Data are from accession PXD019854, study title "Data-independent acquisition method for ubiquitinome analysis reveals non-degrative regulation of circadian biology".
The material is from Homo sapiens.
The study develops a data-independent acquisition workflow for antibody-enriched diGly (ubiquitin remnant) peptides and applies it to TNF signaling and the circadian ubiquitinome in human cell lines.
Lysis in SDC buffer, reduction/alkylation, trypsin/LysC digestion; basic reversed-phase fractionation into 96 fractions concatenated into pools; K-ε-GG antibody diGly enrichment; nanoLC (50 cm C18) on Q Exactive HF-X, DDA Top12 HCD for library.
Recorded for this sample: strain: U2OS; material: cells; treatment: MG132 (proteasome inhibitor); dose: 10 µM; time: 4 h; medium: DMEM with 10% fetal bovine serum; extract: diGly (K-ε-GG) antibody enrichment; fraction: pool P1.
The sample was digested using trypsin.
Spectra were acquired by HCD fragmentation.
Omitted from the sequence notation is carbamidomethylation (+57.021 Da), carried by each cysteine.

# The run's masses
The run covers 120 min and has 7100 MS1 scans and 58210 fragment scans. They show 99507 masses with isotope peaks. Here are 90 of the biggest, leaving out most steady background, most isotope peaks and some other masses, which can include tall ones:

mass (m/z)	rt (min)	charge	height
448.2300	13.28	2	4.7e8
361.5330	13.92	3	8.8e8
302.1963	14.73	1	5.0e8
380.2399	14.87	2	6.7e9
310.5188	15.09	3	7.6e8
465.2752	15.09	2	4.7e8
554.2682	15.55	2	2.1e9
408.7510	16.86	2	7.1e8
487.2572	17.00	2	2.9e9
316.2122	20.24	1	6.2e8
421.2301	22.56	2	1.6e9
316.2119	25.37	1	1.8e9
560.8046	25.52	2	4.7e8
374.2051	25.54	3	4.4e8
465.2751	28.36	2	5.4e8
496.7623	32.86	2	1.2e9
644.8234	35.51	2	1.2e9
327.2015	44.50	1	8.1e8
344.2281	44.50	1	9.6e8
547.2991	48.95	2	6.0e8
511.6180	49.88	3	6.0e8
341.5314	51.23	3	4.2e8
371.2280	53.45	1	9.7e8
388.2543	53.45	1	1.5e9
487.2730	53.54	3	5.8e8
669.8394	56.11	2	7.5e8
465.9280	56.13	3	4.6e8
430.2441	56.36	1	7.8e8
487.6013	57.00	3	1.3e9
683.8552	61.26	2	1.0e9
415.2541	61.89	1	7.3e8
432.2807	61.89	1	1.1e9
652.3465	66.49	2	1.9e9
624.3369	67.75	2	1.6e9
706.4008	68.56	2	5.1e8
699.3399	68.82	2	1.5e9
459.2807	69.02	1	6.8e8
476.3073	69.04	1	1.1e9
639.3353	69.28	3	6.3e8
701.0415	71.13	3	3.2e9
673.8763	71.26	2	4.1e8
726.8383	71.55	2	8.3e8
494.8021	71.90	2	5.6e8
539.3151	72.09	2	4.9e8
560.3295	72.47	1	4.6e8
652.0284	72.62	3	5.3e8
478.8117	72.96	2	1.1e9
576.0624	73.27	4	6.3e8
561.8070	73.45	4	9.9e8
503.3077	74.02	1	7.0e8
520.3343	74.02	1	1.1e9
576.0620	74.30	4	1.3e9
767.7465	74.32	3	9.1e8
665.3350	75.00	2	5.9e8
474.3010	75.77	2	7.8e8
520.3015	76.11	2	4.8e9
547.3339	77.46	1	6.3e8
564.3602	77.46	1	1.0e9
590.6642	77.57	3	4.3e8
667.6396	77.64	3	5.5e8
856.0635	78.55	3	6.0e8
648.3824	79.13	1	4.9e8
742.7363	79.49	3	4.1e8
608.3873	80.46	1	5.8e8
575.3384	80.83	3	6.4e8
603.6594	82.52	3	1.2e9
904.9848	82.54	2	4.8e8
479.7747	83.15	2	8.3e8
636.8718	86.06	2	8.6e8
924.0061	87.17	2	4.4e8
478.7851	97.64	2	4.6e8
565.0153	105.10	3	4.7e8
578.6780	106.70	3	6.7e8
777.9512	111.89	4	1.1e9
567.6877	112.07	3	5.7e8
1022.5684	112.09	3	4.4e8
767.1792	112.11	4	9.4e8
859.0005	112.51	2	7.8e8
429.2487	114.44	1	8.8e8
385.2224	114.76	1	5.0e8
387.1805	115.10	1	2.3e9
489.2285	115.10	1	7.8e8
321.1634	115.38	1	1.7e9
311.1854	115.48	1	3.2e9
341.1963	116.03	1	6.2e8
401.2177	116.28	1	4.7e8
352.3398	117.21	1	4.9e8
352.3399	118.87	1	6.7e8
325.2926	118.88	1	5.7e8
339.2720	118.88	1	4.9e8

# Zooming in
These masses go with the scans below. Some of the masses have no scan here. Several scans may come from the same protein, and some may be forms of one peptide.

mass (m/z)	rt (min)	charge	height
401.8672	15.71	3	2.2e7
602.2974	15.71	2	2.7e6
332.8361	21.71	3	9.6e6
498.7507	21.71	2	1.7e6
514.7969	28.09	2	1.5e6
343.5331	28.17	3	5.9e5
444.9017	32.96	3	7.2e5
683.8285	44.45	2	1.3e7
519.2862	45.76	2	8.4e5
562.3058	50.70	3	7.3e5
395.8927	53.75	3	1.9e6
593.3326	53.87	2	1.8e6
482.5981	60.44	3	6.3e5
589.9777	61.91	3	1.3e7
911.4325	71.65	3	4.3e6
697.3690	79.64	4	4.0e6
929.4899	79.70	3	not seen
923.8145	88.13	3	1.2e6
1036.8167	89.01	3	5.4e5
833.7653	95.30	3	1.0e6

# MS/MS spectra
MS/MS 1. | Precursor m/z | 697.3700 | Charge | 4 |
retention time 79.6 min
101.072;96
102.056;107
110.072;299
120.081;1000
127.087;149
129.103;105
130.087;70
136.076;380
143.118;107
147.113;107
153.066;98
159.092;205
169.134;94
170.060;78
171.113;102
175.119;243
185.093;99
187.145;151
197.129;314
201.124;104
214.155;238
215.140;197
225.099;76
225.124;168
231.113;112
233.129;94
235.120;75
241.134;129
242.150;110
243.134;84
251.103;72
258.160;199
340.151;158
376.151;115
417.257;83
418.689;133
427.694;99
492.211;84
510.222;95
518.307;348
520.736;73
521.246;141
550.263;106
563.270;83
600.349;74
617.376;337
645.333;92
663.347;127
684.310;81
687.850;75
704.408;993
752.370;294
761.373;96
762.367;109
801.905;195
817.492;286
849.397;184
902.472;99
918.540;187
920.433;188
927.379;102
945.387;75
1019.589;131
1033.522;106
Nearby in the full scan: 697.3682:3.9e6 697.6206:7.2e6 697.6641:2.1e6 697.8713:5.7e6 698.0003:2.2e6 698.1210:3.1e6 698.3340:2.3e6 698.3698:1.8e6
Top candidate: QLDSTIGIHPVCAEVFTTLSVTK[GG]R (confidence 90%)
Fragment assignments: 175.119 (y(1)), 417.257 (y(2)), 518.307 (y(3)), 617.376 (y(4)), 704.408 (y(5)), 817.492 (y(6)), 918.540 (y(7)), 1019.589 (y(8)), 242.150 (b(2)), 761.373 (b(14)++), 600.349 (y(4)-NH3), 902.472 (y(15)-H2O++), 225.124 (b(2)-NH3), 340.151 (b(3)-NH3), 687.850 (b(13)-H2O++), 752.370 (b(14)-H2O++), 801.905 (b(15)-H2O++), 1033.522 (b(19)-NH3++), 101.072 (a(1)), 214.155 (a(2)), 143.118 (int IG-CO), 169.134 (int PV-CO), 171.113 (int IG), 187.145 (int TI-CO), 197.129 (int PV), 201.124 (int LS), 215.140 (int TI), 235.120 (int HP), 102.056 (imm E), 110.072 (imm H), 120.081 (imm F)

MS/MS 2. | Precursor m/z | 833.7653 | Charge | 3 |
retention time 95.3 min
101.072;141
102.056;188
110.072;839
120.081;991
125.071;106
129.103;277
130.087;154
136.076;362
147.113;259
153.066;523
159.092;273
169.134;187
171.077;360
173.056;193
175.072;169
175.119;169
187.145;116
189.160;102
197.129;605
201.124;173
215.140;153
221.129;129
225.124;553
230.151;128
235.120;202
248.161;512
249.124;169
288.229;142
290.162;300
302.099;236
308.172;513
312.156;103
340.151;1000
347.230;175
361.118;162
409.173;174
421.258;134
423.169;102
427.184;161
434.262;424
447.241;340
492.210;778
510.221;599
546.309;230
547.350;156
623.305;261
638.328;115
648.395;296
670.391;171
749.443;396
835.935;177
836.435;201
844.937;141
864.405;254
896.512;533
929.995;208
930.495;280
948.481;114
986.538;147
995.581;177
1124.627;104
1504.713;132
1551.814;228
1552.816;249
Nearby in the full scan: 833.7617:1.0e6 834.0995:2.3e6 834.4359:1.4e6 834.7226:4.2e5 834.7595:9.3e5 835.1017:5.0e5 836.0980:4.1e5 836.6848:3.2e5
Top candidate: [Gln->pyro-Glu]-QLDSTIGIHPVCAEVFTTLSVTK (confidence 99%)
Fragment assignments: 147.113 (y(1)), 248.161 (y(2)), 347.230 (y(3)), 434.262 (y(4)), 547.350 (y(5)), 648.395 (y(6)), 749.443 (y(7)), 896.512 (y(8)), 995.581 (y(9)), 1124.627 (y(10)), 1551.814 (y(14)), 844.937 (y(15)++), 929.995 (y(17)++), 986.538 (y(18)++), 225.124 (b(2)), 340.151 (b(3)), 427.184 (b(4)), 948.481 (b(9)), 1504.713 (b(14)), 129.103 (y(1)-H2O), 130.087 (y(1)-NH3), 230.151 (y(2)-H2O), 835.935 (y(15)-H2O++), 409.173 (b(4)-H2O), 510.221 (b(5)-H2O), 623.305 (b(6)-H2O), 197.129 (a(2)), 312.156 (a(3)), 187.145 (int TI-CO), 201.124 (int LS), 215.140 (int TI), 221.129 (int FT-CO), 235.120 (int HP), 249.124 (int FT), 308.172 (int GIH), 361.118 (int CAE), 421.258 (int IGIH), 101.072 (imm Q), 102.056 (imm E), 110.072 (imm H), 120.081 (imm F), 836.435 (y(15)-H2O++ M+1), 930.495 (y(17)++ M+1), 1552.816 (y(14) M+1)

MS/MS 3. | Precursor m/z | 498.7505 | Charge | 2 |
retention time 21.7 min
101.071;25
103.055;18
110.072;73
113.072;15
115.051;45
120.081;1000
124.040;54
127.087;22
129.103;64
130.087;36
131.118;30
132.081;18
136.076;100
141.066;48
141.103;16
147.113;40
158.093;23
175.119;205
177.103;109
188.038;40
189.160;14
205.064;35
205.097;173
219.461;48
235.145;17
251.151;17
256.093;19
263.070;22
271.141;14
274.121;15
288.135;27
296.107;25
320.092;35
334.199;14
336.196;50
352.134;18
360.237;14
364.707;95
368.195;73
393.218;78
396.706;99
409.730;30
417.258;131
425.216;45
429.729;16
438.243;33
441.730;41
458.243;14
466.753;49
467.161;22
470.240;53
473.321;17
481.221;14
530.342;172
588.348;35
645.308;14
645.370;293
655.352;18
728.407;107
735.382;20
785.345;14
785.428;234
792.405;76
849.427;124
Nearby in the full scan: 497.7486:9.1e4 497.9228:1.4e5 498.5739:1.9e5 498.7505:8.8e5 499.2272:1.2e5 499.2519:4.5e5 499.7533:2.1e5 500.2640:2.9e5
Top candidate: FGM[Oxidation]DLK[GG]R (confidence 99%)
Fragment assignments: 175.119 (y(1)), 417.258 (y(2)), 530.342 (y(3)), 645.370 (y(4)), 792.405 (y(5)), 396.706 (y(5)++), 849.427 (y(6)), 425.216 (y(6)++), 205.097 (b(2)), 352.134 (b(3)), 467.161 (b(4)), 158.093 (y(1)-NH3), 728.407 (y(5)-CH4SO), 364.707 (y(5)-CH4SO++), 785.428 (y(6)-CH4SO), 393.218 (y(6)-CH4SO++), 288.135 (b(3)-CH4SO), 177.103 (a(2)), 466.753 (precursor-CH4SO++), 205.064 (int GM[Oxidation]), 263.070 (int M[Oxidation]D), 320.092 (int GM[Oxidation]D), 120.081 (imm F)

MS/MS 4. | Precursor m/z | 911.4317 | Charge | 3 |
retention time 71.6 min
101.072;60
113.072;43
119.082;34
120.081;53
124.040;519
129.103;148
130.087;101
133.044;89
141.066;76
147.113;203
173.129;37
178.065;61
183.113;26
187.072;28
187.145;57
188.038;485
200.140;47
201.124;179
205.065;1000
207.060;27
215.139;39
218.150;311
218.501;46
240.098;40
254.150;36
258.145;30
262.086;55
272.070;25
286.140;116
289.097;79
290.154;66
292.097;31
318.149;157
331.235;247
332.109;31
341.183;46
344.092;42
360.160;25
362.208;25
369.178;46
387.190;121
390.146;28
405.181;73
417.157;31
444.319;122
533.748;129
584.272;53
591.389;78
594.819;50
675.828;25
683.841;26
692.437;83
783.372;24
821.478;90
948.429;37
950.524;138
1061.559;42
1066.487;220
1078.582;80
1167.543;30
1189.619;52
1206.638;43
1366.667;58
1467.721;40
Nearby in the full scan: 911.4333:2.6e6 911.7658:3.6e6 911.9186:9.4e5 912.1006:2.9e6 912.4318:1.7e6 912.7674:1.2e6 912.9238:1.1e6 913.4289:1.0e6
Top candidate: GM[Oxidation]ISSSK[GG]TDDLTCQQEETFLLAK (confidence 99%)
Fragment assignments: 147.113 (y(1)), 218.150 (y(2)), 331.235 (y(3)), 444.319 (y(4)), 591.389 (y(5)), 692.437 (y(6)), 821.478 (y(7)), 950.524 (y(8)), 1078.582 (y(9)), 1206.638 (y(10)), 1366.667 (y(11)), 683.841 (y(11)++), 1467.721 (y(12)), 205.065 (b(2)), 318.149 (b(3)), 405.181 (b(4)), 129.103 (y(1)-H2O), 130.087 (y(1)-NH3), 200.140 (y(2)-H2O), 201.124 (y(2)-NH3), 1061.559 (y(9)-NH3), 1189.619 (y(10)-NH3), 594.819 (y(10)-H2O++), 141.066 (b(2)-CH4SO), 254.150 (b(3)-CH4SO), 341.183 (b(4)-CH4SO), 290.154 (a(3)), 187.145 (int LT-CO), 215.139 (int LT), 262.086 (int TC), 289.097 (int CQ), 332.109 (int TDD), 362.208 (int TFL), 390.146 (int TCQ), 417.157 (int CQQ), 101.072 (imm Q), 120.081 (imm F), 133.044 (imm C(cam))

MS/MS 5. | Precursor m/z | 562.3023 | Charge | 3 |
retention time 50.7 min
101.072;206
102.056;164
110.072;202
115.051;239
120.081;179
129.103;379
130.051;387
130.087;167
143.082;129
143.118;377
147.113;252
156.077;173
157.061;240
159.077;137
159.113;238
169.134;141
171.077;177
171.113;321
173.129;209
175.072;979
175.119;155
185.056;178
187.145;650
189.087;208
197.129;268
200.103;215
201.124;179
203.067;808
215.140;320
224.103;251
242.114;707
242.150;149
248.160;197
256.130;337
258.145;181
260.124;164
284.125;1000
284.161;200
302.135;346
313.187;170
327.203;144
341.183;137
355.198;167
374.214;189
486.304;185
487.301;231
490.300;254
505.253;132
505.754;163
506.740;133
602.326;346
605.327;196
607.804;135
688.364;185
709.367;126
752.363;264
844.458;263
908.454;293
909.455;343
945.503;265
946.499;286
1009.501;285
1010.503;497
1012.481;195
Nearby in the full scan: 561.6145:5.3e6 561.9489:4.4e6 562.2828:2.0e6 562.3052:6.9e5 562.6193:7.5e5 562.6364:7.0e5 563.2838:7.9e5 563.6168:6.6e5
Top candidate: QLAQLSEAK[GG]DLQAR (confidence 90%)
Fragment assignments: 175.119 (y(1)), 374.214 (y(3)), 487.301 (y(4)), 602.326 (y(5)), 844.458 (y(6)), 242.150 (b(2)), 313.187 (b(3)), 101.072 (a(1)), 102.056 (imm E)

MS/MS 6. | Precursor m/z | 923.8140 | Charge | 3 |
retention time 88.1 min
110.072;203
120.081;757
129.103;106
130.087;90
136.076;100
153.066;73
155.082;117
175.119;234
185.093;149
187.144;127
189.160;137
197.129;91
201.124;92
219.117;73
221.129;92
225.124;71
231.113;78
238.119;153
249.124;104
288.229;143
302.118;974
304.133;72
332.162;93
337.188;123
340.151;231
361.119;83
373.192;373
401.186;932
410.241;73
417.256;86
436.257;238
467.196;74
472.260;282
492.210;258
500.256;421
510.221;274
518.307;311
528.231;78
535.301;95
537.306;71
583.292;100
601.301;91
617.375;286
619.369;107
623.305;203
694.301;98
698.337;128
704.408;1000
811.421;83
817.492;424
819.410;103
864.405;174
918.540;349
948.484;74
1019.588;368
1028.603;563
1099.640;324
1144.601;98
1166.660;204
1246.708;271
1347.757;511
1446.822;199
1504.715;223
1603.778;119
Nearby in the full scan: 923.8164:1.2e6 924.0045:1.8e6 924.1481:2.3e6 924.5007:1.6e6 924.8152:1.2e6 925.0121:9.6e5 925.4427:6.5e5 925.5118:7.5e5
Against scan 1, this peptide measures about 17.03 Da lighter. Shared peaks include scan 1's y(1), y(2), y(3), y(4), y(5), y(6), y(7) and y(8). Shifted by that mass: scan 1's b(2) to 225.124.
Top candidate: [Gln->pyro-Glu]-QLDSTIGIHPVCAEVFTTLSVTK[GG]R (confidence 99%)
Fragment assignments: 175.119 (y(1)), 417.256 (y(2)), 518.307 (y(3)), 617.375 (y(4)), 704.408 (y(5)), 817.492 (y(6)), 918.540 (y(7)), 1019.588 (y(8)), 1166.660 (y(9)), 225.124 (b(2)), 340.151 (b(3)), 528.231 (b(5)), 698.337 (b(7)), 811.421 (b(8)), 948.484 (b(9)), 1144.601 (b(11)), 1504.715 (b(14)), 1603.778 (b(15)), 510.221 (b(5)-H2O), 623.305 (b(6)-H2O), 197.129 (a(2)), 201.124 (int LS), 221.129 (int FT-CO), 231.113 (int FT-H2O), 249.124 (int FT), 361.119 (int CAE), 110.072 (imm H), 120.081 (imm F)

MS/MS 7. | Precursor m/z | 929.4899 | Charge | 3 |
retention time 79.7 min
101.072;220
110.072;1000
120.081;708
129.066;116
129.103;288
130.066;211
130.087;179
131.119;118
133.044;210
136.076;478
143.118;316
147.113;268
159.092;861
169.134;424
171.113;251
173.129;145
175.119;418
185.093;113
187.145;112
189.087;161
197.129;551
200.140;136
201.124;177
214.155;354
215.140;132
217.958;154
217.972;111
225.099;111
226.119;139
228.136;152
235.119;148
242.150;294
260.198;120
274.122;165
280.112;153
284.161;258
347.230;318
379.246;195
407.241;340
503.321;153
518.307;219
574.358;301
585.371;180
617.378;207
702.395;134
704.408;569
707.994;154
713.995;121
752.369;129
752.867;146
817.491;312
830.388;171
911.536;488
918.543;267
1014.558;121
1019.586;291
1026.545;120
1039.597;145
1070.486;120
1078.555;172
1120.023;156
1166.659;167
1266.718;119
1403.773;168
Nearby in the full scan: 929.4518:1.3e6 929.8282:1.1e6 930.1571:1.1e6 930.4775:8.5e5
Same neutral mass as scan 1, at another charge and at about the same time. The peaks in common include that scan's b(2), y(1), y(3), y(4), y(5), y(6), y(7) and y(8).
Top candidate: QLDSTIGIHPVCAEVFTTLSVTK[GG]R (confidence 90%)
Fragment assignments: 175.119 (y(1)), 518.307 (y(3)), 617.378 (y(4)), 704.408 (y(5)), 817.491 (y(6)), 918.543 (y(7)), 1019.586 (y(8)), 1166.659 (y(9)), 242.150 (b(2)), 752.369 (b(14)-H2O++), 752.867 (b(14)-NH3++), 101.072 (a(1)), 214.155 (a(2)), 110.072 (imm H), 120.081 (imm F), 133.044 (imm C(cam))

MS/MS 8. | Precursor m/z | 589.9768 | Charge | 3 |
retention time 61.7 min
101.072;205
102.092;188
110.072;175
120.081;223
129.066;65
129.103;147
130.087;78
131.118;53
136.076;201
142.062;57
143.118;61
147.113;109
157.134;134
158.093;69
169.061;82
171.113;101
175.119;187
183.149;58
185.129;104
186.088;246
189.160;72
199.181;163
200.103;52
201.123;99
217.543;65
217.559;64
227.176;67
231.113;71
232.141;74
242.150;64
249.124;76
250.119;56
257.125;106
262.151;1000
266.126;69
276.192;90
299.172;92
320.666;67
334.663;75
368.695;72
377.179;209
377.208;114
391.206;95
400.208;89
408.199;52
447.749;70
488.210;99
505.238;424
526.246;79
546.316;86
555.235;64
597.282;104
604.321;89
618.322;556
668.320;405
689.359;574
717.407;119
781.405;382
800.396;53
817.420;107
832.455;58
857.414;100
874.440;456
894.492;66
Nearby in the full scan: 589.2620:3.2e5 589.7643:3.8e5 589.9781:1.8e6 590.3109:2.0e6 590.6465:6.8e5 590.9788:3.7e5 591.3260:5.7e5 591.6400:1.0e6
Top candidate: LM[Oxidation]HQAALLGQALQDSR (confidence 99%)
Fragment assignments: 175.119 (y(1)), 262.151 (y(2)), 377.179 (y(3)), 505.238 (y(4)), 618.322 (y(5)), 689.359 (y(6)), 817.420 (y(7)), 874.440 (y(8)), 526.246 (b(4)), 597.282 (b(5)), 668.320 (b(6)), 334.663 (b(6)++), 781.405 (b(7)), 391.206 (b(7)++), 894.492 (b(8)), 447.749 (b(8)++), 158.093 (y(1)-NH3), 488.210 (y(4)-NH3), 800.396 (y(7)-NH3), 400.208 (y(7)-H2O++), 857.414 (y(8)-NH3), 604.321 (b(6)-CH4SO), 717.407 (b(7)-CH4SO), 143.118 (int LG-CO), 157.134 (int AL-CO), 171.113 (int LG), 185.129 (int AL), 186.088 (int GQ), 199.181 (int LL-CO), 200.103 (int QA), 227.176 (int LL), 242.150 (int LQ), 257.125 (int GQA), 266.126 (int HQ), 299.172 (int LGQ), 408.199 (int HQAA), 101.072 (imm Q), 110.072 (imm H)

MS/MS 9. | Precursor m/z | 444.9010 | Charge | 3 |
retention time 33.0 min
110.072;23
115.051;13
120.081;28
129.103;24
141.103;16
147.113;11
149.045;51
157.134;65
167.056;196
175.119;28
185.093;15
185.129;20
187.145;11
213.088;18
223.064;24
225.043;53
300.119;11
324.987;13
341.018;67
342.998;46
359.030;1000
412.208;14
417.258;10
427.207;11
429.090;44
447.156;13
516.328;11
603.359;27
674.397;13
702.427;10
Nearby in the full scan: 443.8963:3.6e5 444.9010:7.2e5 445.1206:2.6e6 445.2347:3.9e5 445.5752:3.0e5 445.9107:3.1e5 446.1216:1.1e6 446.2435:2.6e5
Top candidate: ALPDSM[Oxidation]VSVK[GG]R (confidence 90%)
Fragment assignments: 175.119 (y(1)), 417.258 (y(2)), 516.328 (y(3)), 603.359 (y(4)), 702.427 (y(5)), 185.129 (b(2)), 157.134 (a(2))

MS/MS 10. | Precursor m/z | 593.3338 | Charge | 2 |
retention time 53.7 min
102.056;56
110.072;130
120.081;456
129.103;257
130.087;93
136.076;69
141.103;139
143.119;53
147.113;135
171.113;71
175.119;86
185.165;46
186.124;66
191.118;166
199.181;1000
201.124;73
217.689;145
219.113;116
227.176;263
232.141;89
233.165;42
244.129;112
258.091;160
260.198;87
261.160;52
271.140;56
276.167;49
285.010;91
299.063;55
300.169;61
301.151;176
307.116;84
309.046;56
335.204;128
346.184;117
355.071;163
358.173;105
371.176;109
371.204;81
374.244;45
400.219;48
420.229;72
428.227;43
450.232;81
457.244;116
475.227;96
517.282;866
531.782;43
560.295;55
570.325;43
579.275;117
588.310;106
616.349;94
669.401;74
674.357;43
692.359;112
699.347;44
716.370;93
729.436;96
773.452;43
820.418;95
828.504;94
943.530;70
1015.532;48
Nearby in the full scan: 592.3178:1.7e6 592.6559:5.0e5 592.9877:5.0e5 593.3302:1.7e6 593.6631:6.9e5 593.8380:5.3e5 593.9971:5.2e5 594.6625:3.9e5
Top candidate: K[GG]DVLVPCLK (confidence 90%)
Fragment assignments: 147.113 (y(1)), 260.198 (y(2)), 420.229 (y(3)), 517.282 (y(4)), 616.349 (y(5)), 729.436 (y(6)), 828.504 (y(7)), 943.530 (y(8)), 358.173 (b(2)), 457.244 (b(3)), 570.325 (b(4)), 669.401 (b(5)), 335.204 (b(5)++), 129.103 (y(1)-H2O), 130.087 (y(1)-NH3), 300.169 (y(5)-NH3++), 371.176 (int PCL)

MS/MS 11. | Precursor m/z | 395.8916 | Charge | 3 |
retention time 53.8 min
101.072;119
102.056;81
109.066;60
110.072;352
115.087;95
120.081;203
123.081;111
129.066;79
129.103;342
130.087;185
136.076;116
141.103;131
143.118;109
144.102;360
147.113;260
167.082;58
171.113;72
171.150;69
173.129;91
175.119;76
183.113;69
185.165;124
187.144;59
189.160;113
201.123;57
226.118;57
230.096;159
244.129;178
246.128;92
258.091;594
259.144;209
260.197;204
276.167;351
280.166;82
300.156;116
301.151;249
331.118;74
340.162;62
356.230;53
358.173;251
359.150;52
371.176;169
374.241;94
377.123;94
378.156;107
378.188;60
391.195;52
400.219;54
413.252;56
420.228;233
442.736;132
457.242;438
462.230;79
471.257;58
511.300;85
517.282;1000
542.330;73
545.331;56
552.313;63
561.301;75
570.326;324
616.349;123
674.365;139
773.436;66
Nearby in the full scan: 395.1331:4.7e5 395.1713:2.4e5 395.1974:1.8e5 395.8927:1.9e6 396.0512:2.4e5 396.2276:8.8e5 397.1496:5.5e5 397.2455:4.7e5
The same neutral mass as scan 10, in a different charge state and at about the same time. The peaks in common include scan 10's b(2), b(3), b(4), y(1), y(2), y(3), y(4) and y(5).
Top candidate: K[GG]DVLVPCLK (confidence 90%)
Fragment assignments: 147.113 (y(1)), 260.197 (y(2)), 420.228 (y(3)), 517.282 (y(4)), 259.144 (y(4)++), 616.349 (y(5)), 358.173 (b(2)), 457.242 (b(3)), 570.326 (b(4)), 129.103 (y(1)-H2O), 130.087 (y(1)-NH3), 340.162 (b(2)-H2O), 552.313 (b(4)-H2O), 542.330 (a(4)), 371.176 (int PCL)

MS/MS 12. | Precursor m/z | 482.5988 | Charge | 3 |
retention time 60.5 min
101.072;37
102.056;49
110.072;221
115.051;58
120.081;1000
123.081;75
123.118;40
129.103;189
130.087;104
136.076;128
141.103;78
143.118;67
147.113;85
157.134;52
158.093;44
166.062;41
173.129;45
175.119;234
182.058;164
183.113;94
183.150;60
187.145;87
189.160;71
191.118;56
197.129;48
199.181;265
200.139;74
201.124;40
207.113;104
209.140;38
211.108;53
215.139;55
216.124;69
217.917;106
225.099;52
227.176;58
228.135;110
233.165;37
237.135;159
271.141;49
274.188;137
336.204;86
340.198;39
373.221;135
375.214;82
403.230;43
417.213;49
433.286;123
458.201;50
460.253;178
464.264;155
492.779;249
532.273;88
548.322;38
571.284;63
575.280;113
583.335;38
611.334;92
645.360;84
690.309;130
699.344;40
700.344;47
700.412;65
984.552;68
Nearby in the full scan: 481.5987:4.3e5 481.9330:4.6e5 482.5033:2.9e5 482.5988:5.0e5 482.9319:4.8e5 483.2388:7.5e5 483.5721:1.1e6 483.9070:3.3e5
Top candidate: LNSFPK[GG]LEEVR (confidence 90%)
Fragment assignments: 175.119 (y(1)), 274.188 (y(2)), 403.230 (y(3)), 532.273 (y(4)), 645.360 (y(5)), 984.552 (y(7)), 492.779 (y(7)++), 228.135 (b(2)), 158.093 (y(1)-NH3), 211.108 (b(2)-NH3), 200.139 (a(2)), 102.056 (imm E), 120.081 (imm F)
Probable second peptide in the scan: VHVQFFDDSPTR/3 at m/z 483.24, with 237.135 (b(2)), 336.204 (b(3)), 373.221 (y(3)), 460.253 (y(4)), 464.264 (b(4)), 575.280 (y(5)), 611.334 (b(5)), 690.309 (y(6))

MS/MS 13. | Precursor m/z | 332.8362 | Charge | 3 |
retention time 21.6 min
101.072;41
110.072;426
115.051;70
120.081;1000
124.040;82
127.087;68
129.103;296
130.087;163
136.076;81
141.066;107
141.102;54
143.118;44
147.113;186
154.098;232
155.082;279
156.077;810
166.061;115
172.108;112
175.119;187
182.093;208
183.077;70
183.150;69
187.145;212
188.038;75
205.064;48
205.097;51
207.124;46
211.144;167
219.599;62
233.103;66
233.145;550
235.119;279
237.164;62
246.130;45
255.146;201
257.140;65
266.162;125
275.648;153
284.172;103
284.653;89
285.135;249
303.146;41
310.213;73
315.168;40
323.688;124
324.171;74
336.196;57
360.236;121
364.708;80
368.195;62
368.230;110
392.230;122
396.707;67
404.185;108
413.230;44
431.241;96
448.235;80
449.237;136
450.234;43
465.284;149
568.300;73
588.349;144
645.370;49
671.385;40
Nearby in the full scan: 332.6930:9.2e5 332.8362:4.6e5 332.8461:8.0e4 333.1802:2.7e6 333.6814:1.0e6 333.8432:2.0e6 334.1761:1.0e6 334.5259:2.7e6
The same neutral mass as scan 3, in a different charge state and at about the same time. Shared peaks include that scan's b(2), y(1), y(4) and y(5)++.
Top candidate: FGM[Oxidation]DLK[GG]R (confidence 90%)
Fragment assignments: 175.119 (y(1)), 645.370 (y(4)), 396.707 (y(5)++), 205.097 (b(2)), 364.708 (y(5)-CH4SO++), 120.081 (imm F)

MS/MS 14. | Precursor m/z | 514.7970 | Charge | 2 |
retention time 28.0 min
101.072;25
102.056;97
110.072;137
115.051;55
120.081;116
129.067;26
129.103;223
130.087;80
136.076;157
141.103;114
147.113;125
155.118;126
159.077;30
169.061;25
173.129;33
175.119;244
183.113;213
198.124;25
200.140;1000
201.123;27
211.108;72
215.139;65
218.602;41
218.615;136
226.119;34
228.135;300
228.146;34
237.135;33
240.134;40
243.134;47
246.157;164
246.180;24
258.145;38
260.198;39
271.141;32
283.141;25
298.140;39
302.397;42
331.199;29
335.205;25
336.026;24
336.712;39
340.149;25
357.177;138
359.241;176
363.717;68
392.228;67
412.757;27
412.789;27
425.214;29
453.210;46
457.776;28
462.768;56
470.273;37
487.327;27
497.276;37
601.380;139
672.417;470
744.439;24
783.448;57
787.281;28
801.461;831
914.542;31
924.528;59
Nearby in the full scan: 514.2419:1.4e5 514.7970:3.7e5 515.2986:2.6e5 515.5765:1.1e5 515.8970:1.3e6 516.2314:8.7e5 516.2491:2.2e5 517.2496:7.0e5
Top candidate: NLEAK[GG]IAR (confidence 99%)
Fragment assignments: 175.119 (y(1)), 246.157 (y(2)), 359.241 (y(3)), 601.380 (y(4)), 672.417 (y(5)), 336.712 (y(5)++), 801.461 (y(6)), 914.542 (y(7)), 457.776 (y(7)++), 228.135 (b(2)), 357.177 (b(3)), 228.146 (y(2)-H2O), 211.108 (b(2)-NH3), 340.149 (b(3)-NH3), 200.140 (a(2)), 215.139 (int LE-CO), 243.134 (int LE), 102.056 (imm E)

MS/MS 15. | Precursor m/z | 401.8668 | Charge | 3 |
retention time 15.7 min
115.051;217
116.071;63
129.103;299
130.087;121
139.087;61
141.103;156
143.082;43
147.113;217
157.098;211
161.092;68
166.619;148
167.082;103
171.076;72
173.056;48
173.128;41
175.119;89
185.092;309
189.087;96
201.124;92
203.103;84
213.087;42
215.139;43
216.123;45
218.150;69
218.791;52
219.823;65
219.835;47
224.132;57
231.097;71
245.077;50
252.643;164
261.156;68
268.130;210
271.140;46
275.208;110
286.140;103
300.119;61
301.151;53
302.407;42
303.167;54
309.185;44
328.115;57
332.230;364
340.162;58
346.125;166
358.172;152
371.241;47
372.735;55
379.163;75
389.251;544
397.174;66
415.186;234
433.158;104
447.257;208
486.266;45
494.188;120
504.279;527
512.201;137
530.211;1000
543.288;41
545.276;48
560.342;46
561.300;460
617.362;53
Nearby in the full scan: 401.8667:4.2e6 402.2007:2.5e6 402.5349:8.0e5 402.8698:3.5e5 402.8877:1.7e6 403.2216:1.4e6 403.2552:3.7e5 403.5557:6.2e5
Top candidate: GELDDNGDLKK (confidence 95%)
Fragment assignments: 147.113 (y(1)), 275.208 (y(2)), 560.342 (y(5)), 415.186 (b(4)), 530.211 (b(5)), 129.103 (y(1)-H2O), 130.087 (y(1)-NH3), 397.174 (b(4)-H2O), 512.201 (b(5)-H2O), 286.140 (int GDL)

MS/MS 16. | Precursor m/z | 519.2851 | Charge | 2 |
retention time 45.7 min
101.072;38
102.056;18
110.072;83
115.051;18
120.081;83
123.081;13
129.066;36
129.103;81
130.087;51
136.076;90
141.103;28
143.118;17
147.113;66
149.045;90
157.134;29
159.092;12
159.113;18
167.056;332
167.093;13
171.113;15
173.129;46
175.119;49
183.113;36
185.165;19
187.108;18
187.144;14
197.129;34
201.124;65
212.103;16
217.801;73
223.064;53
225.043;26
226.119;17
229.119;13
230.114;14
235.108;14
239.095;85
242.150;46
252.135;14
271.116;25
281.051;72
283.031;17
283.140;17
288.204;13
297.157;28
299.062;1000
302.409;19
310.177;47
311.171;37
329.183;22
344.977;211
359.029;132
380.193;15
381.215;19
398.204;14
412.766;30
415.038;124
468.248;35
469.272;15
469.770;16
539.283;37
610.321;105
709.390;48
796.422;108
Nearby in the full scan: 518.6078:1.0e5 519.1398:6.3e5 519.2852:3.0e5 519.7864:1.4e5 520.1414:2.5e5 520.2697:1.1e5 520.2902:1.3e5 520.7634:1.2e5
Top candidate: GALSVAASAYK (confidence 99%)
Fragment assignments: 147.113 (y(1)), 310.177 (y(2)), 381.215 (y(3)), 468.248 (y(4)), 539.283 (y(5)), 610.321 (y(6)), 709.390 (y(7)), 796.422 (y(8)), 129.066 (b(2)), 242.150 (b(3)), 329.183 (b(4)), 129.103 (y(1)-H2O), 130.087 (y(1)-NH3), 311.171 (b(4)-H2O), 101.072 (a(2)), 136.076 (imm Y)

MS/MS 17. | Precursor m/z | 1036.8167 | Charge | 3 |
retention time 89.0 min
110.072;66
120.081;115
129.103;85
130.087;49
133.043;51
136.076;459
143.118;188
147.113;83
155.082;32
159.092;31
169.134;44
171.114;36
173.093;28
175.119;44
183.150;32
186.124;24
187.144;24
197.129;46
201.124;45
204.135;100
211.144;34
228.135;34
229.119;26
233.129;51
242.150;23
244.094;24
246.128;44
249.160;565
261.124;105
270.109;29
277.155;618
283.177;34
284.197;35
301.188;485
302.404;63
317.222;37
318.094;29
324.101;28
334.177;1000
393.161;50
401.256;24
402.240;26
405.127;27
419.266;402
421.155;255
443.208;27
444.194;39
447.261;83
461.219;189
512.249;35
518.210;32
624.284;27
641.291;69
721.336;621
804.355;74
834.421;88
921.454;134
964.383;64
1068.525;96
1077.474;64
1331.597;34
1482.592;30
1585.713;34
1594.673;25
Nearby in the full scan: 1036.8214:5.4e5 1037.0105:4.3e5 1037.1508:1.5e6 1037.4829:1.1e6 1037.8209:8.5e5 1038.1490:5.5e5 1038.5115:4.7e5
Top candidate: YLGIPGDK[GG]EYCISSDDLFSLPYCPGK (confidence 99%)
Fragment assignments: 147.113 (y(1)), 204.135 (y(2)), 301.188 (y(3)), 461.219 (y(4)), 624.284 (y(5)), 721.336 (y(6)), 834.421 (y(7)), 921.454 (y(8)), 1068.525 (y(9)), 1585.713 (y(14)), 1331.597 (y(22)++), 277.155 (b(2)), 334.177 (b(3)), 447.261 (b(4)), 129.103 (y(1)-H2O), 130.087 (y(1)-NH3), 186.124 (y(2)-H2O), 283.177 (y(3)-H2O), 443.208 (y(4)-H2O), 444.194 (y(4)-NH3), 249.160 (a(2)), 419.266 (a(4)), 143.118 (int LG-CO), 155.082 (int PG), 171.114 (int LG), 183.150 (int IP-CO), 201.124 (int IS), 211.144 (int IP), 229.119 (int DL), 233.129 (int PY-CO), 261.124 (int PY), 270.109 (int PGD), 284.197 (int LGI), 318.094 (int SDD), 324.101 (int YC), 405.127 (int SSDD), 421.155 (int PYC), 512.249 (int PGDK[GG]), 518.210 (int PYCP), 641.291 (int PGDK[GG]E), 804.355 (int PGDK[GG]EY), 120.081 (imm F), 133.043 (imm C(cam)), 136.076 (imm Y)

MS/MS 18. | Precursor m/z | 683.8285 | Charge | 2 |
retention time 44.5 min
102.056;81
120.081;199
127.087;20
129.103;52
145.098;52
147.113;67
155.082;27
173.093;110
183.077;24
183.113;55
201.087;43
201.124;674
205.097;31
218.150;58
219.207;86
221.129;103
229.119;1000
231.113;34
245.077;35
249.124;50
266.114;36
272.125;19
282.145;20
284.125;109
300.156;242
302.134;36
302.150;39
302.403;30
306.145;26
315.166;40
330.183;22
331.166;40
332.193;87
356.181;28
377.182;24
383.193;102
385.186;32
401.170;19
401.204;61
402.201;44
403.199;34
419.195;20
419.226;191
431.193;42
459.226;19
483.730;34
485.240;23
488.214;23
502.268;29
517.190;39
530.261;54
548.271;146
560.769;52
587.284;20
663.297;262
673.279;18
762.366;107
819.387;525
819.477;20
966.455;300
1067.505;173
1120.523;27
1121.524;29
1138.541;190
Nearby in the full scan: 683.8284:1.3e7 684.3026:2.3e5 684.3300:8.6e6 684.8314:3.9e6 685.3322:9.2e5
Top candidate: unassigned

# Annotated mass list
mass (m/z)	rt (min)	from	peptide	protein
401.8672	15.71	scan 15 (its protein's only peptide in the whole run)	GELDDNGDLKK	INO80B (rests on one peptide)
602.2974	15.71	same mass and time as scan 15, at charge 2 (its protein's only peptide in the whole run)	GELDDNGDLKK	INO80B (rests on one peptide)
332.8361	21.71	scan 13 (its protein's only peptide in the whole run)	FGM[Oxidation]DLK[GG]R	MRPL28 (rests on one peptide)
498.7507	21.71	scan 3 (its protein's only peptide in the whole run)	FGM[Oxidation]DLK[GG]R	MRPL28 (rests on one peptide)
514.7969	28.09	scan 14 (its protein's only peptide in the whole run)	NLEAK[GG]IAR	GCAT (rests on one peptide)
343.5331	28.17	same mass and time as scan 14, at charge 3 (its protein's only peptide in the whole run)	NLEAK[GG]IAR	GCAT (rests on one peptide)
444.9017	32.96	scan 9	ALPDSM[Oxidation]VSVK[GG]R	NBR1
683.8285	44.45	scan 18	unknown	-
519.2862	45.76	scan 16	GALSVAASAYK	NBR1
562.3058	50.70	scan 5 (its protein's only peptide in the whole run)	QLAQLSEAK[GG]DLQAR	SNAI1 (rests on one peptide)
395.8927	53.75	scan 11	K[GG]DVLVPCLK	NBR1
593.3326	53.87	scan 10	K[GG]DVLVPCLK	NBR1
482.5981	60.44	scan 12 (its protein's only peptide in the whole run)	LNSFPK[GG]LEEVR	TBCEL (rests on one peptide)
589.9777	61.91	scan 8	LM[Oxidation]HQAALLGQALQDSR	TXNRD1
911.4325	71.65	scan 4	GM[Oxidation]ISSSK[GG]TDDLTCQQEETFLLAK	NBR1
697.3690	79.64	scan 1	QLDSTIGIHPVCAEVFTTLSVTK[GG]R	TXNRD1
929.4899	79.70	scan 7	QLDSTIGIHPVCAEVFTTLSVTK[GG]R	TXNRD1
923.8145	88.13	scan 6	[Gln->pyro-Glu]-QLDSTIGIHPVCAEVFTTLSVTK[GG]R	TXNRD1
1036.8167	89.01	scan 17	YLGIPGDK[GG]EYCISSDDLFSLPYCPGK	TXNRD1
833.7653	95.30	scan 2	[Gln->pyro-Glu]-QLDSTIGIHPVCAEVFTTLSVTK	TXNRD1

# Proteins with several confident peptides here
- Scans 1, 2, 6, 7, 8 and 17: 4 peptides of Thioredoxin reductase 1, cytoplasmic (TXNRD1, Q16881). These scans cover residues 219-234, 317-342 and 614-637 of its 649 residues.
- Scans 4, 9, 10, 11 and 16: 4 peptides of Next to BRCA1 gene 1 protein (NBR1, Q14596). These scans cover residues 427-435, 493-515, 618-628 and 888-898 of its 966 residues.